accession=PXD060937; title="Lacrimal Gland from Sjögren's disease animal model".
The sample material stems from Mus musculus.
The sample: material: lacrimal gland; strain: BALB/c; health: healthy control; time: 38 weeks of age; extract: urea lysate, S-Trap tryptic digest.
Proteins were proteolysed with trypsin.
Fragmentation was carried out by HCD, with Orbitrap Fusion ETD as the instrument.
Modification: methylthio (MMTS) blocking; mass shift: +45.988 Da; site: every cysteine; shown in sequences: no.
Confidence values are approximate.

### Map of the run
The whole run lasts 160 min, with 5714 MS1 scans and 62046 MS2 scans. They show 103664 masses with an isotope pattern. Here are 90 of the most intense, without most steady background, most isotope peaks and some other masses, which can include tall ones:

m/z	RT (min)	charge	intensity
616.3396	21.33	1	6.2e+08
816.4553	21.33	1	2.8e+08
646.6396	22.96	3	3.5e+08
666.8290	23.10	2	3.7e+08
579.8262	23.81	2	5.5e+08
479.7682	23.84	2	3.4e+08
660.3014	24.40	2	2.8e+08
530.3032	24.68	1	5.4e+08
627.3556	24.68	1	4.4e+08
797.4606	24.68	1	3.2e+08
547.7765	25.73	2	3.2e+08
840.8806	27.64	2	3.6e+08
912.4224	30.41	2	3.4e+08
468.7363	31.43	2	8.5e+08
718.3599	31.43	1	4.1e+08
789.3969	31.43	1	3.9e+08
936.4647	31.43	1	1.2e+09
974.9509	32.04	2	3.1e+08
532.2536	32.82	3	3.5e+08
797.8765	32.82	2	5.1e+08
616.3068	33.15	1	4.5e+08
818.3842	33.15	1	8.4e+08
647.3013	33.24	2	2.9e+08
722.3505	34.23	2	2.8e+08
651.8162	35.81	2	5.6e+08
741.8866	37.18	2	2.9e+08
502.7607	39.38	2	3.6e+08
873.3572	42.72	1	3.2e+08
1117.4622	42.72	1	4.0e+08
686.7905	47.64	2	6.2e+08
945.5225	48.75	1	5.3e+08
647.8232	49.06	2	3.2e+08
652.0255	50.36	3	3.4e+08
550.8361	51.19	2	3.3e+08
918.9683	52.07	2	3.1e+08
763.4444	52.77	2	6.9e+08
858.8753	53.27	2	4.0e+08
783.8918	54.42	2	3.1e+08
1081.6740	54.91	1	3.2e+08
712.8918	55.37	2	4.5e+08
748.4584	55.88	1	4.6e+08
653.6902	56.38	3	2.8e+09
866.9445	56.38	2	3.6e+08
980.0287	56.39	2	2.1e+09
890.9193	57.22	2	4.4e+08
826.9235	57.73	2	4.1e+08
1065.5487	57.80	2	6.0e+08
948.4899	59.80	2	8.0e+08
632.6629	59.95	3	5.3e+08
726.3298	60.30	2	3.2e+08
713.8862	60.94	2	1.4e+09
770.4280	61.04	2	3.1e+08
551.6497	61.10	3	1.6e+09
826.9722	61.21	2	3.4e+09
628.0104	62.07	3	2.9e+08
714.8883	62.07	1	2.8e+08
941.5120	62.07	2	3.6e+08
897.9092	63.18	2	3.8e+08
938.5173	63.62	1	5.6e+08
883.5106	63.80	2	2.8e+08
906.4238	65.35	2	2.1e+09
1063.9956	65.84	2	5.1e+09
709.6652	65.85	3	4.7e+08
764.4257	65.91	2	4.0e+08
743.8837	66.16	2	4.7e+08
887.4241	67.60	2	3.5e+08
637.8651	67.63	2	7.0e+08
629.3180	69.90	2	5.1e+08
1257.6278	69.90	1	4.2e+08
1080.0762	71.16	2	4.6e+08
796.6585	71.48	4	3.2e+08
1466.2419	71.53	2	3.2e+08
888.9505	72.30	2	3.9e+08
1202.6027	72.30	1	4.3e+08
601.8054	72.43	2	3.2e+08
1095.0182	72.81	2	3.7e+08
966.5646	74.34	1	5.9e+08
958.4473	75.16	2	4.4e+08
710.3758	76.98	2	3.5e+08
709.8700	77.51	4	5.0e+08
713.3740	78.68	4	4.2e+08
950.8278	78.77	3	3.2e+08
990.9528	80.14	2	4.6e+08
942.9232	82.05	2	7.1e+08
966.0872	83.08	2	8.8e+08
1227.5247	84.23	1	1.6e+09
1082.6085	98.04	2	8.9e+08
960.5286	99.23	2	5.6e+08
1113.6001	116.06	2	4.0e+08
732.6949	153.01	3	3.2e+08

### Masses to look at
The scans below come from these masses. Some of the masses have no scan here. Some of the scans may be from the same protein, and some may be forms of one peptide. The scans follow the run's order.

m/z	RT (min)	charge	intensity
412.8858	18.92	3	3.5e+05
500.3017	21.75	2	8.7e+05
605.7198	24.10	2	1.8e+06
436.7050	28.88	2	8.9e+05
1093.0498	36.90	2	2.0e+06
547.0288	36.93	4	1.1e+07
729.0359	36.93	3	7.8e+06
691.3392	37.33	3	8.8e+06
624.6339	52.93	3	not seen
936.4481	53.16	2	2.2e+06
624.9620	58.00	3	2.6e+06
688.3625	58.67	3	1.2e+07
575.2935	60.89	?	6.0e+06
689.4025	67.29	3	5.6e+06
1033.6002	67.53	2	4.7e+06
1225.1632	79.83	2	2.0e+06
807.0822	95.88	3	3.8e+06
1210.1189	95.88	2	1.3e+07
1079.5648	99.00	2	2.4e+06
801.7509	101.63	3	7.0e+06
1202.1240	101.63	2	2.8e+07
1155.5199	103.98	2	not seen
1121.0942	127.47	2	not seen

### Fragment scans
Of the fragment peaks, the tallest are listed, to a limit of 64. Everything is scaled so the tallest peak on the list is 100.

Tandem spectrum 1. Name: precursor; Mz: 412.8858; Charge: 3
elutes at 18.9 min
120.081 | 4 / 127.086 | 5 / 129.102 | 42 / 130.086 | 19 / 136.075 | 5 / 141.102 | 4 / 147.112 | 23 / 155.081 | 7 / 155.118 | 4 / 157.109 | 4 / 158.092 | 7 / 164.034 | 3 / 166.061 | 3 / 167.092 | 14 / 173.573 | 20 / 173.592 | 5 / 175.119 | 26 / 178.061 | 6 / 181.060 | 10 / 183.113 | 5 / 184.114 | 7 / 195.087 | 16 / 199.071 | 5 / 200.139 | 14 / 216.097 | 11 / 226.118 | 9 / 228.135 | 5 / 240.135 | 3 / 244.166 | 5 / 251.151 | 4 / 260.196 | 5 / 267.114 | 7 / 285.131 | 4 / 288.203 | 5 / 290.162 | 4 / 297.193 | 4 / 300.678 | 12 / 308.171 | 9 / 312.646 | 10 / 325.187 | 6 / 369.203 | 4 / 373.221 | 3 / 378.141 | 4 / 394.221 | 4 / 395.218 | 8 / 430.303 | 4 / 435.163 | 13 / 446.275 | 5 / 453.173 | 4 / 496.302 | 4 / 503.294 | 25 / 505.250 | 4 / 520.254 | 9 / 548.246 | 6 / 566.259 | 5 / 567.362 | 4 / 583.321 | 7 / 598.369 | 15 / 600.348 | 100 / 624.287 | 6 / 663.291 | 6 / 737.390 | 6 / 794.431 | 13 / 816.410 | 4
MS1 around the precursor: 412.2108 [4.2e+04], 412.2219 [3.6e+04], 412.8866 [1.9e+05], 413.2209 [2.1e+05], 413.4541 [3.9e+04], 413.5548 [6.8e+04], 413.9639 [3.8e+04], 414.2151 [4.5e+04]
Peak assignments:
- 600.348: y(6)
- 175.119: y(1)
- 503.294: y(5)
- 794.431: y(8)
- 300.678: y(6)^2+
- 216.097: b(2)
- 308.171: int(LGH)
- 226.118: int(PGA)
- 158.092: y(1)-NH3
- 583.321: y(6)-NH3
- 325.187: int(PGAV)
- 446.275: y(4)
- 199.071: b(2)-NH3
- 228.135: int(GAV)
- 369.203: y(7)^2+
- 157.109: y(1)-H2O
Top candidate: SQNLGHPGAVTR, 99%
Protein: Histo-blood group ABO system transferase (Abo, P38649)

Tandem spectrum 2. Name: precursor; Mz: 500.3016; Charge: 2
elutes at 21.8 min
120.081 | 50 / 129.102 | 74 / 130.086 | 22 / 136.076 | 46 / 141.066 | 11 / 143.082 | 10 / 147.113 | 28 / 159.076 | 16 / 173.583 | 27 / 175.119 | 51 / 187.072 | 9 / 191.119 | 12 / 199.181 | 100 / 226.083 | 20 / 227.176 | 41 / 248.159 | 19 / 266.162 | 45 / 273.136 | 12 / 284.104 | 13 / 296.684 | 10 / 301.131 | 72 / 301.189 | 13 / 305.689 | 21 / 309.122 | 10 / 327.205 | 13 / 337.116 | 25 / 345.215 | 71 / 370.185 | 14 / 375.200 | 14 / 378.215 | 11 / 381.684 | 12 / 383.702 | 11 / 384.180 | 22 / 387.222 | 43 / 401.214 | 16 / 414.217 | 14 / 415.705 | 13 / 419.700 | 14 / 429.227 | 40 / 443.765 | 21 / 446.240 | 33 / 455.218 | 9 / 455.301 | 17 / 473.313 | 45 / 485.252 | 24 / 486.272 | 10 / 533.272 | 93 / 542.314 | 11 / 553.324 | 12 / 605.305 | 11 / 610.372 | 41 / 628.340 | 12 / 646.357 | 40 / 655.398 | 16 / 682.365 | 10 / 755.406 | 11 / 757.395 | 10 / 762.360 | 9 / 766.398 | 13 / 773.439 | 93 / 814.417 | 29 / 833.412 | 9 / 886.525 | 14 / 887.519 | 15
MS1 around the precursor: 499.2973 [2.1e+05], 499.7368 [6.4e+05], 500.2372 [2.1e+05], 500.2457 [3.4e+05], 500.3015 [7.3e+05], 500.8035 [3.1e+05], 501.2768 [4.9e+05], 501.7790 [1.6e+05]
Peak assignments:
- 199.181: a(2)
- 773.439: y(6)
- 129.102: y(1)-H2O
- 301.131: int(YH)
- 345.215: y(3)
- 136.076: immonium Y
- 473.313: y(4)
- 266.162: int(HK)
- 387.222: y(6)^2+
- 610.372: y(5)
- 227.176: b(2)
- 429.227: int(YHK)
- 147.113: y(1)
- 130.086: y(1)-NH3
- 305.689: y(5)^2+
- 443.765: y(7)^2+
- 248.159: y(2)
- 455.301: y(4)-H2O
- 655.398: b(5)
- 414.217: int(LYH)
- 886.525: y(7)
- 327.205: y(3)-H2O
- 273.136: int(YH-CO)
- 378.215: y(6)-H2O^2+
- 542.314: int(LYHK)
- 296.684: y(5)-H2O^2+
Top candidate: LLYHKPTK, 99%
Protein: Histo-blood group ABO system transferase (Abo, P38649)

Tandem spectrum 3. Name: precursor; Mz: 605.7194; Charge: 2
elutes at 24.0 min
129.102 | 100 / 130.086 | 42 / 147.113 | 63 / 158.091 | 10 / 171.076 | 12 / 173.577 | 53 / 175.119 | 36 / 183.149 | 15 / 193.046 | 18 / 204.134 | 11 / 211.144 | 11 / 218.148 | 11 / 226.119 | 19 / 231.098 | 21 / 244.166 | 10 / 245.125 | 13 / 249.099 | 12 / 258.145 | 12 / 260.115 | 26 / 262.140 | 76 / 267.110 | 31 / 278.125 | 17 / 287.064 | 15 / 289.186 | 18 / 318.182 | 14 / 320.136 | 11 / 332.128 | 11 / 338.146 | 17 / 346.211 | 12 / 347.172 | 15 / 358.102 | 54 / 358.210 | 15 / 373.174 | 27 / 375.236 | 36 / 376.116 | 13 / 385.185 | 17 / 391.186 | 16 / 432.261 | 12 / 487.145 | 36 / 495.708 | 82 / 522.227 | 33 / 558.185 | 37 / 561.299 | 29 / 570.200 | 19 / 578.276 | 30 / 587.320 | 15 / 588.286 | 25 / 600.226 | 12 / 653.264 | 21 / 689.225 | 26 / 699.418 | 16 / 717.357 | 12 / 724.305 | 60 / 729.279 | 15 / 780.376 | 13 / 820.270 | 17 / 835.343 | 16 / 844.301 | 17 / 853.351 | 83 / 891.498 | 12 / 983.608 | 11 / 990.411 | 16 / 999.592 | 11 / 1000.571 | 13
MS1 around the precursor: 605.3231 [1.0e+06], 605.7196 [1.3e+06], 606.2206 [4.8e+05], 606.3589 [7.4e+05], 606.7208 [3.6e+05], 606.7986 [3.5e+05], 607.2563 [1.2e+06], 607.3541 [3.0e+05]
Peak assignments:
- 129.102: y(1)-H2O
- 853.351: y(7)
- 495.708: y(8)^2+
- 262.140: y(2)
- 147.113: y(1)
- 724.305: y(6)
- 358.102: b(3)
- 130.086: y(1)-NH3
- 558.185: b(5)
- 487.145: b(4)
- 522.227: y(4)
- 267.110: int(HE)
- 373.174: y(3)-H2O
- 689.225: b(6)
- 653.264: y(5)
- 570.200: y(9)^2+
- 193.046: a(2)
- 820.270: b(7)
- 338.146: int(HEA)
- 391.186: y(3)
- 835.343: y(7)-H2O
- 990.411: y(8)
- 287.064: int(CH)
- 249.099: int(HE-H2O)
- 320.136: int(HEA-H2O)
- 332.128: int(EAM)
Top candidate: ACHEAMMEDK, 99%
Protein: Histo-blood group ABO system transferase (Abo, P38649)

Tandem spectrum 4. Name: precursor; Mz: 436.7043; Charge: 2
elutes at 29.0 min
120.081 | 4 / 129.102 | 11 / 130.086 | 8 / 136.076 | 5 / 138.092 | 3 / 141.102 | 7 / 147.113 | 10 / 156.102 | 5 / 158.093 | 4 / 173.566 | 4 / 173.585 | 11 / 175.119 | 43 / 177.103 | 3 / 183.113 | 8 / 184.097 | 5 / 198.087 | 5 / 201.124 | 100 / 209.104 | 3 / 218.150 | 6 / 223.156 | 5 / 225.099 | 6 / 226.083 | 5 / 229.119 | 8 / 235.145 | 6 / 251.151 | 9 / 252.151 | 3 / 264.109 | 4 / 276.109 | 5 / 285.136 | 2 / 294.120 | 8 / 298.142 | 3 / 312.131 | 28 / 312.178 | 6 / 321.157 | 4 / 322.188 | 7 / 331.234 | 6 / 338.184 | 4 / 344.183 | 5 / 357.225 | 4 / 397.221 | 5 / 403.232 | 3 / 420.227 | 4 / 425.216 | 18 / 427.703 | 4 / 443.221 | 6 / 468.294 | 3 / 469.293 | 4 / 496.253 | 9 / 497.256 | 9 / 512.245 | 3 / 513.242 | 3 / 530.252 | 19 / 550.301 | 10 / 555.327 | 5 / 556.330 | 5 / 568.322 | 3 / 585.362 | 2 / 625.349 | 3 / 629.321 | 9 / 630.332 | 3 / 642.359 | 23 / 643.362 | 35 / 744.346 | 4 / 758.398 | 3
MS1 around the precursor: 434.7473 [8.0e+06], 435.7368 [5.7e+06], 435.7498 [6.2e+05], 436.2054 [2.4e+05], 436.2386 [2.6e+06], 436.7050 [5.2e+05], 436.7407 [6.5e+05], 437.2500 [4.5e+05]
Peak assignments:
- 175.119: y(1)
- 530.252: y(4)
- 629.321: y(5)
- 312.178: y(2)
- 443.221: y(3)
- 226.083: b(2)-H2O
- 158.093: y(1)-NH3
- 427.703: precursor-H2O^2+
- 744.346: y(6)
- 512.245: y(4)-H2O
Top candidate: QDVSMHR, 99%
Protein: Histo-blood group ABO system transferase (Abo, P38649)

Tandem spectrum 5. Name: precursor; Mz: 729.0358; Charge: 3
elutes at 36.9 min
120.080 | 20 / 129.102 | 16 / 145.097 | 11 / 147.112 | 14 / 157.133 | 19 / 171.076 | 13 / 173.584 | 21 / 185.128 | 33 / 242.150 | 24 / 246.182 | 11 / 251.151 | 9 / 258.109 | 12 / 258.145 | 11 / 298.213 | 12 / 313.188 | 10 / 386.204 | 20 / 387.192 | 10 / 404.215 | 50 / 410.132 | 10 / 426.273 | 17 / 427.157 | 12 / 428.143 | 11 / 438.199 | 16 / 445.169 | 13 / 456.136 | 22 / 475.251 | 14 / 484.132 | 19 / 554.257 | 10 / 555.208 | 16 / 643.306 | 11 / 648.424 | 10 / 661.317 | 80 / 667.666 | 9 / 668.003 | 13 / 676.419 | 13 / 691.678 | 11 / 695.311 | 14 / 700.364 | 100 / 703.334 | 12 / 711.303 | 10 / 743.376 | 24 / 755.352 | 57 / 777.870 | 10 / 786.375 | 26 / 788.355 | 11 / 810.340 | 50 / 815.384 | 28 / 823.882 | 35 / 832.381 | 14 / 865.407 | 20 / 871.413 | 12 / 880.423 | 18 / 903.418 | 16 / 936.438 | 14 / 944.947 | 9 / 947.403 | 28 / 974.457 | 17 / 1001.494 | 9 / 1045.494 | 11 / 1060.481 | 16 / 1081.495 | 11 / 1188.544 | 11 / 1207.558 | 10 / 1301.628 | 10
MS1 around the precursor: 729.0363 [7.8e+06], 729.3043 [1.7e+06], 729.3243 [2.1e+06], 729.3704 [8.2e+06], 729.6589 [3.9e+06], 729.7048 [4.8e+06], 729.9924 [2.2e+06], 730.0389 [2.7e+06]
Peak assignments:
- 700.364: y(6)
- 755.352: y(13)^2+
- 404.215: y(3)
- 823.882: y(14)^2+
- 185.128: b(2)
- 815.384: y(7)
- 743.376: b(13)^2+
- 386.204: y(3)-H2O
- 157.133: a(2)
- 880.423: y(15)^2+
- 426.273: b(4)
- 129.102: y(1)-H2O
- 475.251: y(4)
- 147.112: y(1)
- 695.311: int(PDRNPD)
- 668.003: y(17)^3+ isotope
- 676.419: b(6)
- 871.413: y(15)-H2O^2+
- 298.213: b(3)
- 258.145: y(2)-H2O
- 387.192: y(3)-NH3
- 648.424: a(6)
- 554.257: int(PQAQE)
- 313.188: int(ALQ)
- 667.666: y(17)^3+
Top candidate: LALQLHPDRNPDDPQAQEK, 99%
Protein: DnaJ homolog subfamily B member 11 (Dnajb11, Q99KV1)
Likely co-fragmented peptide: EPGEAAAEGAAEEAR (2+, m/z 729.33): y(7) 703.334, y(8) 832.381, y(9) 903.418, y(10) 974.457, y(11) 1045.494

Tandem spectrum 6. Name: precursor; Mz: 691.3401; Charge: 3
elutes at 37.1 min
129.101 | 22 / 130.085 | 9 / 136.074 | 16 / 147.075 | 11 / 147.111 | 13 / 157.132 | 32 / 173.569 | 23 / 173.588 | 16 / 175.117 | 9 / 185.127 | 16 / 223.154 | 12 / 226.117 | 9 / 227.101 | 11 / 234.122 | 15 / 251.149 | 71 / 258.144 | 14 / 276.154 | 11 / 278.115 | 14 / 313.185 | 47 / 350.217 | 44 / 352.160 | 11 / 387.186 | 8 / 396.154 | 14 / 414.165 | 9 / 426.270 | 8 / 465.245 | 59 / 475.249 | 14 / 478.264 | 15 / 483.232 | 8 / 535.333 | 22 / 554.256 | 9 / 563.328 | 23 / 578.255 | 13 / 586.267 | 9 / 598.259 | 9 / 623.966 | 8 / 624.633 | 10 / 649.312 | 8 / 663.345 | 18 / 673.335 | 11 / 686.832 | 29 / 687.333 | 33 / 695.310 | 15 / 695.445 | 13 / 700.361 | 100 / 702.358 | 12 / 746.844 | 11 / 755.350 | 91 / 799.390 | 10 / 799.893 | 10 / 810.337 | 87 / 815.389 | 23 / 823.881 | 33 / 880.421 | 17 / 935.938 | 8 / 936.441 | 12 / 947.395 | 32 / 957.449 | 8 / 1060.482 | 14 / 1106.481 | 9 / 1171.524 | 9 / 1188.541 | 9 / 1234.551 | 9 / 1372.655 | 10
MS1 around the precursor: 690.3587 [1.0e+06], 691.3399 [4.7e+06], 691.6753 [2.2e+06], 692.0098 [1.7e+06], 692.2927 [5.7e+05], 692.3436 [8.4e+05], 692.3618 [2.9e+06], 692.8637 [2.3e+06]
Compared with scan 5, the neutral mass is about 113.09 Da lighter. Shared peaks include that scan's y(1), y(4), y(6), y(7), y(13)^2+, y(14)^2+ and y(15)^2+. Moved by the same mass, divided by the ion's charge: scan 5's b(3) to 185.127 (b(2) here), b(4) to 313.185 (b(3) here), b(6) to 563.328 (b(5) here), b(13)^2+ to 686.832 (b(12)^2+ here).
Peak assignments:
- 700.361: y(6)
- 755.350: y(13)^2+
- 251.149: int(LH)
- 313.185: b(3)
- 823.881: y(14)^2+
- 687.333: b(12)^2+ isotope
- 157.132: a(2)
- 686.832: b(12)^2+
- 563.328: b(5)
- 815.389: y(7)
- 129.101: y(1)-H2O
- 535.333: a(5)
- 880.421: y(15)^2+
- 185.127: b(2)
- 695.310: int(PDRNPD)
- 475.249: y(4)
- 258.144: y(2)-H2O
- 147.111: y(1)
- 936.441: y(16)-NH3^2+ isotope
- 223.154: int(LH-CO)
- 276.154: y(2)
- 746.844: y(13)-NH3^2+
- 799.893: b(14)^2+ isotope
- 1372.655: b(12)
- 799.390: b(14)^2+
- 554.256: int(PQAQE)
- 130.085: y(1)-NH3
- 226.117: int(PQ)
- 935.938: y(16)-NH3^2+
- 426.270: b(4)
- 483.232: int(PDRN)
- 649.312: y(11)^2+
- 387.186: y(3)-NH3
Top candidate: ALQLHPDRNPDDPQAQEK, 99%
Protein: DnaJ homolog subfamily B member 11 (Dnajb11, Q99KV1)

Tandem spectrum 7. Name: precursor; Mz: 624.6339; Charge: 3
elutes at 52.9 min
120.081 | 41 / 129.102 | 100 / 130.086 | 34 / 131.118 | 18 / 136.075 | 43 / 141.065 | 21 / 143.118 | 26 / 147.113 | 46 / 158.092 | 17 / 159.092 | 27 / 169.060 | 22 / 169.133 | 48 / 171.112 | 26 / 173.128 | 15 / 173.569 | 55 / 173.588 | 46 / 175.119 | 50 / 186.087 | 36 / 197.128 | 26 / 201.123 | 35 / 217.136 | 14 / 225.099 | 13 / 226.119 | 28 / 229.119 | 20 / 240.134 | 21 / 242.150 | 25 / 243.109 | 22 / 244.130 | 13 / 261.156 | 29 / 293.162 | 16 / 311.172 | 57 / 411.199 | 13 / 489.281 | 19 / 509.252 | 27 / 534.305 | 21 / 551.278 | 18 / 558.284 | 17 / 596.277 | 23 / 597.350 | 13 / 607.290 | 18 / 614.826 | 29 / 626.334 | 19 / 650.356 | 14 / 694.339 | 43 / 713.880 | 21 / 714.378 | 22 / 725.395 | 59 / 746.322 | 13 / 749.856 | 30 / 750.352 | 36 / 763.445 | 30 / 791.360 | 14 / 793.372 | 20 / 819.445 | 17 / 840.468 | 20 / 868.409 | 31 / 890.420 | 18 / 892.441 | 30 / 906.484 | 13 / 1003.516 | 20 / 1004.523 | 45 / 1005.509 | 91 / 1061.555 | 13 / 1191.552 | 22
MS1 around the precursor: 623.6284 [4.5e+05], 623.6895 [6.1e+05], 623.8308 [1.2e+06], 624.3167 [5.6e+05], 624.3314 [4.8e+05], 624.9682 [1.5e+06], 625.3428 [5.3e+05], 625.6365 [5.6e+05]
Peak assignments:
- 129.102: y(1)-H2O
- 147.113: y(1)
- 136.075: immonium Y
- 694.339: y(11)^2+
- 186.087: b(2)
- 750.352: y(12)-NH3^2+
- 130.086: y(1)-NH3
- 868.409: y(7)
- 749.856: y(12)-H2O^2+
- 261.156: y(2)
- 159.092: immonium W
- 596.277: y(9)^2+
- 243.109: b(3)
- 1191.552: y(9)
- 169.060: b(2)-NH3
- 158.092: a(2)
- 225.099: b(3)-H2O
- 244.130: y(2)-NH3
Top candidate: ANGIEPVWHDESYLNK, 90%
Protein: Histo-blood group ABO system transferase (Abo, P38649)

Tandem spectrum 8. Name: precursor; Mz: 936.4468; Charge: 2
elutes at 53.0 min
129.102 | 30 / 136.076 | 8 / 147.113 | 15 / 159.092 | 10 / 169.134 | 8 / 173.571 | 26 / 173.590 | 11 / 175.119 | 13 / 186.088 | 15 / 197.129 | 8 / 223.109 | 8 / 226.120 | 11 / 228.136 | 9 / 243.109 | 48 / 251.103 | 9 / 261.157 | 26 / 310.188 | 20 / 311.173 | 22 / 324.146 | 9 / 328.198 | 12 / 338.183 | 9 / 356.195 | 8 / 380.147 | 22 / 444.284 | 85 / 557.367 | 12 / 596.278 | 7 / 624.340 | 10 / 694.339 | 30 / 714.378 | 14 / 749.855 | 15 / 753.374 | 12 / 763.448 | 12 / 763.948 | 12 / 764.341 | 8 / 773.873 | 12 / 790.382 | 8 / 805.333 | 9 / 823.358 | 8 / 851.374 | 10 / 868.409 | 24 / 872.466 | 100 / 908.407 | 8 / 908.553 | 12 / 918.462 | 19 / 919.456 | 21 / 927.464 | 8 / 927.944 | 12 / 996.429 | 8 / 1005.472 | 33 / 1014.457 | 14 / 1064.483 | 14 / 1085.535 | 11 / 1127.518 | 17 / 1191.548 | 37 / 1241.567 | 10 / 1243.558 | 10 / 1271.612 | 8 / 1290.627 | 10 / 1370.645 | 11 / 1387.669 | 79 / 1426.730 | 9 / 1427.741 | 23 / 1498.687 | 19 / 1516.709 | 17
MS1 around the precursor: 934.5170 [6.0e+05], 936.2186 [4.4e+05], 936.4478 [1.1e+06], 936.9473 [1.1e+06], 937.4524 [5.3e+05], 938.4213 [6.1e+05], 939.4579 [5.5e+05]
The same neutral mass as scan 7, at another charge and at about the same time. Recurring here: scan 7's b(2), b(3), y(1), y(2), y(7), y(9), y(9)^2+ and y(11)^2+.
Peak assignments:
- 1387.669: y(11)
- 243.109: b(3)
- 1191.548: y(9)
- 1005.472: y(8)
- 694.339: y(11)^2+
- 129.102: y(1)-H2O
- 261.157: y(2)
- 868.409: y(7)
- 380.147: int(ESY)
- 1498.687: b(13)
- 1516.709: y(12)
- 749.855: y(12)-H2O^2+
- 147.113: y(1)
- 186.088: b(2)
- 753.374: y(6)
- 328.198: a(4)
- 927.944: precursor-NH3^2+
- 1370.645: y(11)-NH3
- 624.340: y(5)
- 851.374: y(7)-NH3
- 1290.627: y(10)
- 159.092: immonium W
- 251.103: int(SY)
- 324.146: int(WH)
- 228.136: int(LN)
- 338.183: b(4)-H2O
- 197.129: int(PV)
- 764.341: int(PVWHDE)
- 356.195: b(4)
- 136.076: immonium Y
- 169.134: int(PV-CO)
- 223.109: int(SY-CO)
- 596.278: y(9)^2+
Top candidate: ANGIEPVWHDESYLNK, 99%
Protein: Histo-blood group ABO system transferase (Abo, P38649)

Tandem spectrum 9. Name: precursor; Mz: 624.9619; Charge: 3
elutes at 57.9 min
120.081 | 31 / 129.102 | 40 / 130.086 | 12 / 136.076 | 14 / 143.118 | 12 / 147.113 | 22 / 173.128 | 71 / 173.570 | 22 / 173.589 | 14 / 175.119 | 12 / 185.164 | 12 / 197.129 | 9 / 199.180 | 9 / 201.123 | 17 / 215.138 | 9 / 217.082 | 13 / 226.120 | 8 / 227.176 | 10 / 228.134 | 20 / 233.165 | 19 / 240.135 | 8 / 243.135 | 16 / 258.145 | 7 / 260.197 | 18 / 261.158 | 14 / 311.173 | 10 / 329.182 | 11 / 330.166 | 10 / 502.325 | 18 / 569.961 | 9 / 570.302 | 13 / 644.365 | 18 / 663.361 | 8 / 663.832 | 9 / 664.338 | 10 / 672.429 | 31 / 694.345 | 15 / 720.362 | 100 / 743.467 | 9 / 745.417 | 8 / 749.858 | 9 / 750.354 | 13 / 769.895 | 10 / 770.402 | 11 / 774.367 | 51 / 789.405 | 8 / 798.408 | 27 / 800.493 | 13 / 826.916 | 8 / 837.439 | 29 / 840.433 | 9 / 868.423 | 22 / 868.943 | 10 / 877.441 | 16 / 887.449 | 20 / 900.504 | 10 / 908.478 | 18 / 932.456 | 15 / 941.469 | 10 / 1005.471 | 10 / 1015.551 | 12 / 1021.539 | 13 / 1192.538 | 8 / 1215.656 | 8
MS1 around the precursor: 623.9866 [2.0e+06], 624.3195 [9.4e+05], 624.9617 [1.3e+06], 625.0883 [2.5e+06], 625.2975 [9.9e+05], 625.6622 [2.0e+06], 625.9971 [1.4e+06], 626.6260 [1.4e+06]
Compared with scan 7, this peptide measures about 0.98 Da heavier. Shared peaks include that scan's y(1), y(2) and y(11)^2+.
Peak assignments:
- 129.102: y(1)-H2O
- 147.113: y(1)
- 868.423: b(8)
- 694.345: y(11)^2+
- 261.158: y(2)
- 136.076: immonium Y
- 750.354: y(12)-NH3^2+
- 130.086: y(1)-NH3
- 664.338: b(7)-H2O
- 1005.471: b(9)
- 840.433: a(8)
- 749.858: y(12)-H2O^2+
Top candidate: AN[Deamidated]GIEPVWHDESYLNK, 75%
Protein: Histo-blood group ABO system transferase (Abo, P38649), if the peptide is right

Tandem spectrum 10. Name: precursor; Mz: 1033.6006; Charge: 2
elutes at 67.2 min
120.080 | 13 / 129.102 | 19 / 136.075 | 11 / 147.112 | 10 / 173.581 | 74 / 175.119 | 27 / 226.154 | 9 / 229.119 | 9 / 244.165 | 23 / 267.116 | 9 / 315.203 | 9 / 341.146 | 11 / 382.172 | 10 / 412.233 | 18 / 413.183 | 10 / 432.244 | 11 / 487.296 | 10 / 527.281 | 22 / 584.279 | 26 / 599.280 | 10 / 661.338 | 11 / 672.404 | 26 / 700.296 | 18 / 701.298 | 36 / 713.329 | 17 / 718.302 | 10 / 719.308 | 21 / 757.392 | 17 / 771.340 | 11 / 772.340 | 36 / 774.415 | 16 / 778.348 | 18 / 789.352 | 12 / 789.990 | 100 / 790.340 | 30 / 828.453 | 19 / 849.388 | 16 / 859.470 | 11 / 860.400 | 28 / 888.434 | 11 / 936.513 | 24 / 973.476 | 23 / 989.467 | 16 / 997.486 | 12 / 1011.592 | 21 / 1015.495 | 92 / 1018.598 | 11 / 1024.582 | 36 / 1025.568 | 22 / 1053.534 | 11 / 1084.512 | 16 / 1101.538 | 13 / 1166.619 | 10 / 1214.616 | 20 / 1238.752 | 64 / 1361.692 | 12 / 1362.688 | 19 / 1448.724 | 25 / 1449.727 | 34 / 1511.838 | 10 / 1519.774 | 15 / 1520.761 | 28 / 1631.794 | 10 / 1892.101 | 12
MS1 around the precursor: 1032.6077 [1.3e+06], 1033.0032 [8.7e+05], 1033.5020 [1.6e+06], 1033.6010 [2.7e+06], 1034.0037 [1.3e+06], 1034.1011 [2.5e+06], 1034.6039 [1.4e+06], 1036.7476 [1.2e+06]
Peak assignments:
- 789.990: y(15)^2+
- 1238.752: y(12)
- 1024.582: precursor-H2O^2+
- 175.119: y(1)
- 828.453: b(8)
- 1892.101: b(19)
- 1511.838: b(15)
Top candidate: LTSADALRPSVVSITGPLIR, 60%
Protein: Stalled ribosome sensor GCN1 (Gcn1, E9PVA8), if the peptide is right
Likely co-fragmented peptide: GTTGTQASFLQLFEGDHQK (2+, m/z 1033.00): y(1) 147.112, y(3) 412.233, y(5) 584.279, y(8) 973.476, y(9) 1101.538, y(10) 1214.616, y(11) 1361.692, y(12) 1448.724

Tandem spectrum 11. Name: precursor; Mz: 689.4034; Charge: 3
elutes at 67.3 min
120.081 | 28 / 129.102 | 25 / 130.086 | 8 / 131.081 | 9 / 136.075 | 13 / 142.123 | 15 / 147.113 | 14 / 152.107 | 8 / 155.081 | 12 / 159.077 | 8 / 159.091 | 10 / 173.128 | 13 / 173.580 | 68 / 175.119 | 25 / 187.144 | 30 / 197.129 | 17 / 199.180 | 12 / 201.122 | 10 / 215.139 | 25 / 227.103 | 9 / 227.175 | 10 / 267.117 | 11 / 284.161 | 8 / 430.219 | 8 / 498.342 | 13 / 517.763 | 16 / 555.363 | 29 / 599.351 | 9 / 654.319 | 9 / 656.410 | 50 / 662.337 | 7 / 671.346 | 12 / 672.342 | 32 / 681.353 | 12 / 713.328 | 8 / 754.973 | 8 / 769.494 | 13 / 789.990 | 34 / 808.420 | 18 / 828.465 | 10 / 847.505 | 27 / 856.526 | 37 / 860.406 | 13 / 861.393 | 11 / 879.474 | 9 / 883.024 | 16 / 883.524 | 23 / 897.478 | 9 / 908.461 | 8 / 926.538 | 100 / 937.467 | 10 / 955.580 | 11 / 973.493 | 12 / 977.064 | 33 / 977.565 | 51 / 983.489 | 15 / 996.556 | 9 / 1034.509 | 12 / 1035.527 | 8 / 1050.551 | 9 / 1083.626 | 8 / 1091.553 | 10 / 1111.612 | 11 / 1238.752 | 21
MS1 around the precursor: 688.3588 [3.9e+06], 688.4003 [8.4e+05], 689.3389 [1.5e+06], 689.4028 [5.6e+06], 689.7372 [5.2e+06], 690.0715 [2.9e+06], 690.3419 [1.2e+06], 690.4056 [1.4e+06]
Peak assignments:
- 926.538: y(18)^2+
- 977.565: y(19)^2+ isotope
- 656.410: y(6)
- 856.526: y(8)
- 789.990: y(15)^2+
- 977.064: y(19)^2+
- 187.144: a(2)
- 555.363: y(5)
- 847.505: y(16)^2+
- 175.119: y(1)
- 215.139: b(2)
- 883.524: y(17)^2+ isotope
- 1238.752: y(12)
- 197.129: b(2)-H2O
- 883.024: y(17)^2+
- 769.494: y(7)
- 173.128: int(SI-CO)
- 498.342: y(4)
- 199.180: int(LI-CO)
- 155.081: int(GP)
- 1111.612: b(11)
- 201.122: int(SI)
- 227.175: int(LI)
- 828.465: b(8)
- 131.081: int(SA-CO)
- 284.161: b(3)-H2O
- 159.077: int(SA)
Top candidate: LTSADALRPSVVSITGPLIR, 99%
Protein: Stalled ribosome sensor GCN1 (Gcn1, E9PVA8)

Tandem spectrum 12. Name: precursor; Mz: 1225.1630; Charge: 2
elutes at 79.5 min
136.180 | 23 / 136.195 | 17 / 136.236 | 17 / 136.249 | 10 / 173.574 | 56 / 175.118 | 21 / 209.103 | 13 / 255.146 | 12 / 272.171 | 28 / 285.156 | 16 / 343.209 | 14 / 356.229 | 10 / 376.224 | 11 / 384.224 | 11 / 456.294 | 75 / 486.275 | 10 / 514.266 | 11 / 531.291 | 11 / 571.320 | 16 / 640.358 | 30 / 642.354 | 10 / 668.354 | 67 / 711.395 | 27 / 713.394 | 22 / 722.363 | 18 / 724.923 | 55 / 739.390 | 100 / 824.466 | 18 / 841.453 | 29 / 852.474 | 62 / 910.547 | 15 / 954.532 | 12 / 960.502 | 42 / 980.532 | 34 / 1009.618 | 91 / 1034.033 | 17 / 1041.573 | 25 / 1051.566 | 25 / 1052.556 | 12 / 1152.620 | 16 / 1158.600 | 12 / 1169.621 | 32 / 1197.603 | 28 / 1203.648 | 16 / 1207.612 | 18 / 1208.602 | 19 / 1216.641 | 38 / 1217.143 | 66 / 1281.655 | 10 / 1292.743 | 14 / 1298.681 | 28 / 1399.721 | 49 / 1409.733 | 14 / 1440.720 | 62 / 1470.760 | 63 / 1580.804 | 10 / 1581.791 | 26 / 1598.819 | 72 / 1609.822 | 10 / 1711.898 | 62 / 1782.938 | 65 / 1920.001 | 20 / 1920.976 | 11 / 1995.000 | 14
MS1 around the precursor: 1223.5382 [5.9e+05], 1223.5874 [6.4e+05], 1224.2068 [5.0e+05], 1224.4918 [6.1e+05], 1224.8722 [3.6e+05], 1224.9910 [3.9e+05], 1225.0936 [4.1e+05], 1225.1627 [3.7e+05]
Peak assignments:
- 1009.618: y(10)
- 1440.720: b(12)
- 724.923: y(14)^2+
- 175.118: y(1)
- 910.547: y(9)
- 1292.743: y(13)
- 376.224: b(3)
Top candidate: VIYYVFTDRPADVPQVILGAGR, 90%
Protein: Histo-blood group ABO system transferase (Abo, P38649)

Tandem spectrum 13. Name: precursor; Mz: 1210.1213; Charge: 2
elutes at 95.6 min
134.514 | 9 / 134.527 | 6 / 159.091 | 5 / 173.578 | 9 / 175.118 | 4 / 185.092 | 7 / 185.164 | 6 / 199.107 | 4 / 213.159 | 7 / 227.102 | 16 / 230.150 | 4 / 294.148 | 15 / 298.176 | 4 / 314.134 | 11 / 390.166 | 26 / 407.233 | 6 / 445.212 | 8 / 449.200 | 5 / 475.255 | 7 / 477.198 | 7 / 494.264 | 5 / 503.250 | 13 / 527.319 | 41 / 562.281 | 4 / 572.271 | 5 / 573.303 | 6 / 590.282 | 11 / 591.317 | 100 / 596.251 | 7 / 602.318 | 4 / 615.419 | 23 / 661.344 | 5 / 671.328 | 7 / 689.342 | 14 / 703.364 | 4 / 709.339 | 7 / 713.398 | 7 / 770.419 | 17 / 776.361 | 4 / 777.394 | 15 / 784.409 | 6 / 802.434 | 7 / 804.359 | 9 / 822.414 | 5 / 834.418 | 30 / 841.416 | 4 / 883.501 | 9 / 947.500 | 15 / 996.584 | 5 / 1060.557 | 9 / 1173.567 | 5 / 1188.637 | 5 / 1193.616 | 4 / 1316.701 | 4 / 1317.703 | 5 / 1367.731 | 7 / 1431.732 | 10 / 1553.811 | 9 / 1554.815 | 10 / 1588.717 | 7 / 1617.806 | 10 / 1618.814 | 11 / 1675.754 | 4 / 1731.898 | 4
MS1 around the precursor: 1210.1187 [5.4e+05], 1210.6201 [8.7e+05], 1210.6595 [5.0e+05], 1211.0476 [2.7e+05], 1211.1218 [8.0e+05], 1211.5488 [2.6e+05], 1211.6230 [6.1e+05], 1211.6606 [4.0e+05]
Peak assignments:
- 591.317: y(5)
- 527.319: y(5)-CH4SO
- 834.418: y(7)
- 390.166: int(PEY)
- 770.419: y(7)-CH4SO
- 227.102: int(PE)
- 294.148: y(2)
- 947.500: y(8)
- 777.394: y(6)
- 503.250: int(PEYL)
- 314.134: int(SPE)
- 1618.814: y(13) isotope
- 1431.732: y(12)
- 1617.806: y(13)
- 1554.815: y(13)-CH4SO isotope
- 804.359: int(PEYLWD)
- 1553.811: y(13)-CH4SO
- 883.501: y(8)-CH4SO
- 445.212: int(PSIM[Oxidation])
- 213.159: b(2)
- 477.198: int(SPEY)
- 713.398: y(6)-CH4SO
- 1367.731: y(12)-CH4SO
- 185.092: int(SP)
- 802.434: b(7)
- 573.303: y(5)-H2O
- 185.164: a(2)
- 407.233: y(3)
- 159.091: immonium W
- 494.264: y(4)
- 996.584: y(9)-CH4SO
- 1188.637: y(10)
- 1317.703: y(11) isotope
- 199.107: int(PE-CO)
- 1316.701: y(11)
- 298.176: int(LSP)
- 230.150: y(2)-CH4SO
Top candidate: VLSPEYLWDQQLLGWPSIM[Oxidation]K, 99%
Protein: Histo-blood group ABO system transferase (Abo, P38649)

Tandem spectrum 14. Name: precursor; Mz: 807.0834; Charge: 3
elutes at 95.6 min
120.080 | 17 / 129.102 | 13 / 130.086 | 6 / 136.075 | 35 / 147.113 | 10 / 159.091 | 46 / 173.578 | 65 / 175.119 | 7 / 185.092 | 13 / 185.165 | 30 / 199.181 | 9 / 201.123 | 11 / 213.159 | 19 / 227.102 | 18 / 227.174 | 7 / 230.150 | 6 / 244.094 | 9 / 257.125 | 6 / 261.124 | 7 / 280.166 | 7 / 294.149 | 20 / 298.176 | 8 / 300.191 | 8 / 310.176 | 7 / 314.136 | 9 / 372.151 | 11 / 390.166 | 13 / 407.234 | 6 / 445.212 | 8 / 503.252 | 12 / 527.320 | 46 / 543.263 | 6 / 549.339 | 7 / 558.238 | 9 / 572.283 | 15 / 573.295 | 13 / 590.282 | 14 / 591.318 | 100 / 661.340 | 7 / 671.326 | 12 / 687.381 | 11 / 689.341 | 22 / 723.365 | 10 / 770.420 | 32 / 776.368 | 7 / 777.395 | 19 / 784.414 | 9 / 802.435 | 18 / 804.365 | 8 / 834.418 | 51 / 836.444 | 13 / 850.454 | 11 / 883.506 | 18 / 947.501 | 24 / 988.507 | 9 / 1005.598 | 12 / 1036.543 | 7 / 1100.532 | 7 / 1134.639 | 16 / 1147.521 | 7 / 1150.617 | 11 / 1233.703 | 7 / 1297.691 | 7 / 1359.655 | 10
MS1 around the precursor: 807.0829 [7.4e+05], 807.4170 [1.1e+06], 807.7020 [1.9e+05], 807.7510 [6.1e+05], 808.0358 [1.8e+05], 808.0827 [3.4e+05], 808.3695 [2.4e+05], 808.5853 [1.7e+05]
The same neutral mass as scan 13, in a different charge state and at about the same time. Shared peaks include that scan's b(2), b(7), y(2), y(3), y(5), y(6), y(7) and y(8).
Peak assignments:
- 591.318: y(5)
- 834.418: y(7)
- 159.091: immonium W
- 527.320: y(5)-CH4SO
- 136.075: immonium Y
- 770.420: y(7)-CH4SO
- 185.165: a(2)
- 947.501: y(8)
- 294.149: y(2)
- 213.159: b(2)
- 777.395: y(6)
- 883.506: y(8)-CH4SO
- 227.102: int(PE)
- 802.435: b(7)
- 185.092: int(SP)
- 390.166: int(PEY)
- 129.102: y(1)-H2O
- 503.252: int(PEYL)
- 201.123: int(LS)
- 372.151: int(DQQ)
- 147.113: y(1)
- 1359.655: b(11)
- 244.094: int(DQ)
- 988.507: b(8)
- 314.136: int(SPE)
- 199.181: int(LL-CO)
- 300.191: b(3)
- 298.176: int(LSP)
- 445.212: int(PSIM[Oxidation])
- 261.124: int(IM[Oxidation])
- 227.174: int(LL)
- 280.166: int(LSP-H2O)
- 407.234: y(3)
- 230.150: y(2)-CH4SO
- 130.086: y(1)-NH3
- 257.125: int(QQ)
Top candidate: VLSPEYLWDQQLLGWPSIM[Oxidation]K, 99%
Protein: Histo-blood group ABO system transferase (Abo, P38649)

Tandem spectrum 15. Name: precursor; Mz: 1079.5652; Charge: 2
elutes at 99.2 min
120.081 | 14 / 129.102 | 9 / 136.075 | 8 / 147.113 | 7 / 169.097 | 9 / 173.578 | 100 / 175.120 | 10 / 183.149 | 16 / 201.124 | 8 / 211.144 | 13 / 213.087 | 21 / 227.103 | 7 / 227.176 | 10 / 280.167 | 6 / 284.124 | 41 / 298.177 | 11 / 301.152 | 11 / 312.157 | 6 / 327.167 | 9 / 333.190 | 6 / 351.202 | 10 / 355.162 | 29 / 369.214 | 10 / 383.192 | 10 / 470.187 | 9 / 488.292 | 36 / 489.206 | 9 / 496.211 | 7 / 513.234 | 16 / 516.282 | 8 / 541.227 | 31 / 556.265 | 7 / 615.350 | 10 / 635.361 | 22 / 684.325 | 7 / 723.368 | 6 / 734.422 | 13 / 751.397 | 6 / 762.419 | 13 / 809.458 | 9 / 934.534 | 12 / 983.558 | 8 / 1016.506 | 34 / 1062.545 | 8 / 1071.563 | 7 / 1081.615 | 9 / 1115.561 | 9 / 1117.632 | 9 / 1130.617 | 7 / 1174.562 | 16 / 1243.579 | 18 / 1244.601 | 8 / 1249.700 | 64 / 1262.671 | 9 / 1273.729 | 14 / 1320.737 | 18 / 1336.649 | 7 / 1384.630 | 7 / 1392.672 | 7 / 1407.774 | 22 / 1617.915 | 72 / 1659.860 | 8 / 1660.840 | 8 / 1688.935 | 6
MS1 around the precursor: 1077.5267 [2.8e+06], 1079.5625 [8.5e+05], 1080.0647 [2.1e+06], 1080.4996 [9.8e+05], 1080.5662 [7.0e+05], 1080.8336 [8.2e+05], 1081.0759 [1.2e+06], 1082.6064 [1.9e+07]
Peak assignments:
- 1617.915: y(15)
- 1249.700: y(11)
- 284.124: b(3)
- 488.292: y(4)
- 541.227: b(6)
- 355.162: int(PDAA)
- 1407.774: y(13)
- 635.361: y(5)
- 1320.737: y(12)
- 513.234: a(6)
- 120.081: immonium F
- 734.422: y(6)
- 934.534: y(8)
- 298.177: int(PLS)
- 615.350: int(PAFSLV)
- 369.214: int(APLS)
- 470.187: b(5)
- 129.102: y(1)-H2O
- 1081.615: y(9)
- 327.167: int(SAPA)
- 809.458: y(15)^2+
- 516.282: int(PAFSL)
- 147.113: y(1)
- 1688.935: y(16)
- 280.167: int(PLS-H2O)
Top candidate: GEPDAAPLSAPAFSLVFPMLK, 98%
Protein: Stalled ribosome sensor GCN1 (Gcn1, E9PVA8)

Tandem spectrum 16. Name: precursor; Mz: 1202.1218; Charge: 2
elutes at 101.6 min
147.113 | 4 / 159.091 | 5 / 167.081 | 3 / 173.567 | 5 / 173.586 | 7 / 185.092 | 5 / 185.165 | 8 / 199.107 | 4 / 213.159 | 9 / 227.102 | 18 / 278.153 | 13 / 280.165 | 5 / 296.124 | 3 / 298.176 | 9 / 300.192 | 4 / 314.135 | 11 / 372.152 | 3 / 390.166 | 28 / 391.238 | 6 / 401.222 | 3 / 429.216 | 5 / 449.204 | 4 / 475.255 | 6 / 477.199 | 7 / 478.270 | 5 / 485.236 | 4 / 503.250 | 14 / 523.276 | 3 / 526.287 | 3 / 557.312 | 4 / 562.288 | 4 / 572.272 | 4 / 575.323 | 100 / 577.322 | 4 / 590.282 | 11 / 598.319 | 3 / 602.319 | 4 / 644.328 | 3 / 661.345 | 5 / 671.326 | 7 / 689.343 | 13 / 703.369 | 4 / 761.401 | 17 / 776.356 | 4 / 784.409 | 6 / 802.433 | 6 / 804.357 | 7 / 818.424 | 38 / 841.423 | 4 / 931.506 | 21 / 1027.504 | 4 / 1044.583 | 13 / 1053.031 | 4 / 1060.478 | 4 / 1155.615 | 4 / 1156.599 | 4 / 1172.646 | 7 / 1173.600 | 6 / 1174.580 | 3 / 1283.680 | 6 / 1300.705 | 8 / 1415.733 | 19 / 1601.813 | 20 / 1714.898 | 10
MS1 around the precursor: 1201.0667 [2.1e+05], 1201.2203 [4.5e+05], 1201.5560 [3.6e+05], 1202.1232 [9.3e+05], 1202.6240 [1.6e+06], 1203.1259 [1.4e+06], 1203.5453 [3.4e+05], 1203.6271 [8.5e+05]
Against scan 13, the neutral mass is about 16.00 Da lighter. Shared peaks include that scan's b(2) and b(7). Moved by the same mass: scan 13's y(2) to 278.153, y(3) to 391.238, y(4) to 478.270, y(5) to 575.323, y(6) to 761.401.
Peak assignments:
- 575.323: y(5)
- 818.424: y(7)
- 390.166: int(PEY)
- 931.506: y(8)
- 1601.813: y(13)
- 1415.733: y(12)
- 227.102: int(PE)
- 761.401: y(6)
- 503.250: int(PEYL)
- 278.153: y(2)
- 1044.583: y(9)
- 314.135: int(SPE)
- 1714.898: y(14)
- 298.176: int(LSP)
- 213.159: b(2)
- 1300.705: y(11)
- 185.165: a(2)
- 477.199: int(SPEY)
- 1172.646: y(10)
- 804.357: int(PEYLWD)
- 391.238: y(3)
- 1283.680: y(11)-NH3
- 802.433: b(7)
- 280.165: int(LSP-H2O)
- 429.216: int(PSIM)
- 478.270: y(4)
- 159.091: immonium W
- 185.092: int(SP)
- 199.107: int(PE-CO)
- 557.312: y(5)-H2O
- 147.113: y(1)
- 1155.615: y(10)-NH3
- 300.192: b(3)
- 485.236: int(DQQL)
- 167.081: int(SP-H2O)
- 372.152: int(DQQ)
- 296.124: int(SPE-H2O)
- 526.287: b(5)
Top candidate: VLSPEYLWDQQLLGWPSIMK, 99%
Protein: Histo-blood group ABO system transferase (Abo, P38649)

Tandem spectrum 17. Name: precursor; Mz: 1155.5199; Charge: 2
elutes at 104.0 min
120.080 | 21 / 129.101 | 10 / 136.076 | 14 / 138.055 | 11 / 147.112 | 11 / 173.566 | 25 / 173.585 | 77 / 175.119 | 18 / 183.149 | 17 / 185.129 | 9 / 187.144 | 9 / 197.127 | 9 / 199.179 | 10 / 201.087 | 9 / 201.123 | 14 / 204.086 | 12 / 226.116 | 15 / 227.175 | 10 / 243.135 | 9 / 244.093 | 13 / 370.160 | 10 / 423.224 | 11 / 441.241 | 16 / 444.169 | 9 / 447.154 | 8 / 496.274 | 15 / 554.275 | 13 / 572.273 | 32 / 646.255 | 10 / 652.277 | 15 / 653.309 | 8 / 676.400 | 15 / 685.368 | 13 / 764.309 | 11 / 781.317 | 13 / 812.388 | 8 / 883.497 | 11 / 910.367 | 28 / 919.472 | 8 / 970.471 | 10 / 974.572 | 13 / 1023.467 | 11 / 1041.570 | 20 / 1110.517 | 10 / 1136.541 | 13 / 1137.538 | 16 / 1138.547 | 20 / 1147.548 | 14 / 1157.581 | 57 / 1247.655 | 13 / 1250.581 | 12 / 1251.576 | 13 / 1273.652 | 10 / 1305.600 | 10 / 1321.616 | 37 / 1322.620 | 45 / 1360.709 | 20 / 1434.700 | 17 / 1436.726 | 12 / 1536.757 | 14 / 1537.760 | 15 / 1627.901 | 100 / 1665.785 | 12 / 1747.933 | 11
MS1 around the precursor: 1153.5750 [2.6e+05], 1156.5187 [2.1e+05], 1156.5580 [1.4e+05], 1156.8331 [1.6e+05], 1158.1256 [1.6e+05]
Peak assignments:
- 1322.620: y(12) isotope
- 1321.616: y(12)
- 910.367: y(8)
- 1138.547: y(10) 2nd isotope
- 1434.700: y(13)
- 1137.538: y(10) isotope
- 652.277: y(6)
- 1251.576: y(11) isotope
- 781.317: y(7)
- 1136.541: y(10)
- 1250.581: y(11)
- 147.112: y(1)
- 1023.467: y(9)
- 764.309: y(7)-NH3
- 129.101: y(1)-H2O
- 646.255: b(6)
- 447.154: b(4)
Top candidate: MAEDQAETIANLIEECGGLEK, 99%
Protein: Importin subunit alpha-3 (Kpna4, O35343)

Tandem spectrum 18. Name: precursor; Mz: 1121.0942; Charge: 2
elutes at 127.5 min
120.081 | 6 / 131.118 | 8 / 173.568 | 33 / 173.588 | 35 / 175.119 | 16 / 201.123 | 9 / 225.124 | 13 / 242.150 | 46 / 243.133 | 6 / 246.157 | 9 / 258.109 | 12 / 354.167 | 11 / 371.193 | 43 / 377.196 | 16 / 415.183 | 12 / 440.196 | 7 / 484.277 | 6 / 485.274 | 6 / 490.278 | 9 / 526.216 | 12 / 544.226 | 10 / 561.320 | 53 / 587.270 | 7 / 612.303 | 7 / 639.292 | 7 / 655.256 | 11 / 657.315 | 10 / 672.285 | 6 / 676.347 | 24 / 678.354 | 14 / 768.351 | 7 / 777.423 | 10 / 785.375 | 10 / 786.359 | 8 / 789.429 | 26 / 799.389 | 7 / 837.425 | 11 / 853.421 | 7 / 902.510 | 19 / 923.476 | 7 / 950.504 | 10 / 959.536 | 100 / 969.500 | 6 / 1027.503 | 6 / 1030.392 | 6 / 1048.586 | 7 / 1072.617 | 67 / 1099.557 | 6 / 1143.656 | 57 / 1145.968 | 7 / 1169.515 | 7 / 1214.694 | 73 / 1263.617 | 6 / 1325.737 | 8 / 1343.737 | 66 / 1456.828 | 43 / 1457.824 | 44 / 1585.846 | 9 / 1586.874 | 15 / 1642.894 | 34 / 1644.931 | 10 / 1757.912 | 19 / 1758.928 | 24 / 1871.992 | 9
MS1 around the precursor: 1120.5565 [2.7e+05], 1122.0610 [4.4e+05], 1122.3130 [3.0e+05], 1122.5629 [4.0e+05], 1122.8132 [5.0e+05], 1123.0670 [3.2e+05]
Peak assignments:
- 959.536: y(9)
- 1214.694: y(12)
- 1072.617: y(10)
- 1343.737: y(13)
- 1143.656: y(11)
- 561.320: y(5)
- 242.150: b(2)
- 1457.824: y(14) isotope
- 1456.828: y(14)
- 371.193: b(3)
- 1642.894: y(16)
- 789.429: y(7)
- 1758.928: y(17) isotope
- 676.347: y(6)
- 902.510: y(8)
- 1757.912: y(17)
- 175.119: y(1)
- 377.196: y(3)
- 225.124: b(2)-NH3
- 415.183: int(ELDG)
- 258.109: int(QE)
- 354.167: b(3)-NH3
- 785.375: b(7)
- 490.278: y(4)
- 246.157: y(2)
- 1585.846: y(15)
- 1325.737: y(13)-H2O
- 768.351: b(7)-NH3
- 639.292: b(6)-NH3
- 243.133: int(EL)
- 1027.503: b(9)
- 484.277: b(4)
Top candidate: LQELDGELEAALGLLDAIMAR, 99%
Protein: Stalled ribosome sensor GCN1 (Gcn1, E9PVA8)

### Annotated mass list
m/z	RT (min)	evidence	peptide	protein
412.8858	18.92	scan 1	SQNLGHPGAVTR	Abo
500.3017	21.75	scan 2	LLYHKPTK	Abo
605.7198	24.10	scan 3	ACHEAMMEDK	Abo
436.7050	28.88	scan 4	QDVSMHR	Abo
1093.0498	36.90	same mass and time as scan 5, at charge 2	LALQLHPDRNPDDPQAQEK	Dnajb11
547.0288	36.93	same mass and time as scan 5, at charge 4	LALQLHPDRNPDDPQAQEK	Dnajb11
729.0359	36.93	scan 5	LALQLHPDRNPDDPQAQEK	Dnajb11
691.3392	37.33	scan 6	ALQLHPDRNPDDPQAQEK	Dnajb11
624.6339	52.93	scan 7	ANGIEPVWHDESYLNK	Abo
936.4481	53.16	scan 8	ANGIEPVWHDESYLNK	Abo
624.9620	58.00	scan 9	AN[Deamidated]GIEPVWHDESYLNK (uncertain)	Abo, if the peptide is right
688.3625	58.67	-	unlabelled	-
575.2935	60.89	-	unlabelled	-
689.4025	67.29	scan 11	LTSADALRPSVVSITGPLIR	Gcn1
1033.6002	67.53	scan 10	LTSADALRPSVVSITGPLIR (uncertain)	Gcn1, if the peptide is right
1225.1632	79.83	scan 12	VIYYVFTDRPADVPQVILGAGR	Abo
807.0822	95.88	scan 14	VLSPEYLWDQQLLGWPSIM[Oxidation]K	Abo
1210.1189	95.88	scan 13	VLSPEYLWDQQLLGWPSIM[Oxidation]K	Abo
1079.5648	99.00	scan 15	GEPDAAPLSAPAFSLVFPMLK	Gcn1
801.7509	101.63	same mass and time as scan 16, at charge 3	VLSPEYLWDQQLLGWPSIMK	Abo
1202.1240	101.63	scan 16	VLSPEYLWDQQLLGWPSIMK	Abo
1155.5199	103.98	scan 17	MAEDQAETIANLIEECGGLEK	Kpna4
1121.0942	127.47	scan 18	LQELDGELEAALGLLDAIMAR	Gcn1

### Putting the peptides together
- Scans 1, 2, 3, 4, 7, 8, 12, 13, 14 and 16: 7 peptides of Histo-blood group ABO system transferase (Abo, P38649). These scans cover residues 36-47, 126-147, 161-167, 262-287 and 289-316 of its 332 residues. Scan 9 may belong here too.
- Scans 5 and 6: 2 peptides of DnaJ homolog subfamily B member 11 (Dnajb11, Q99KV1). These scans cover residues 48-66 of its 358 residues.
- Scans 11, 15 and 18: 3 peptides of Stalled ribosome sensor GCN1 (Gcn1, E9PVA8). These scans cover residues 848-868, 966-986 and 2293-2312 of its 2671 residues. Scan 10 may belong here too.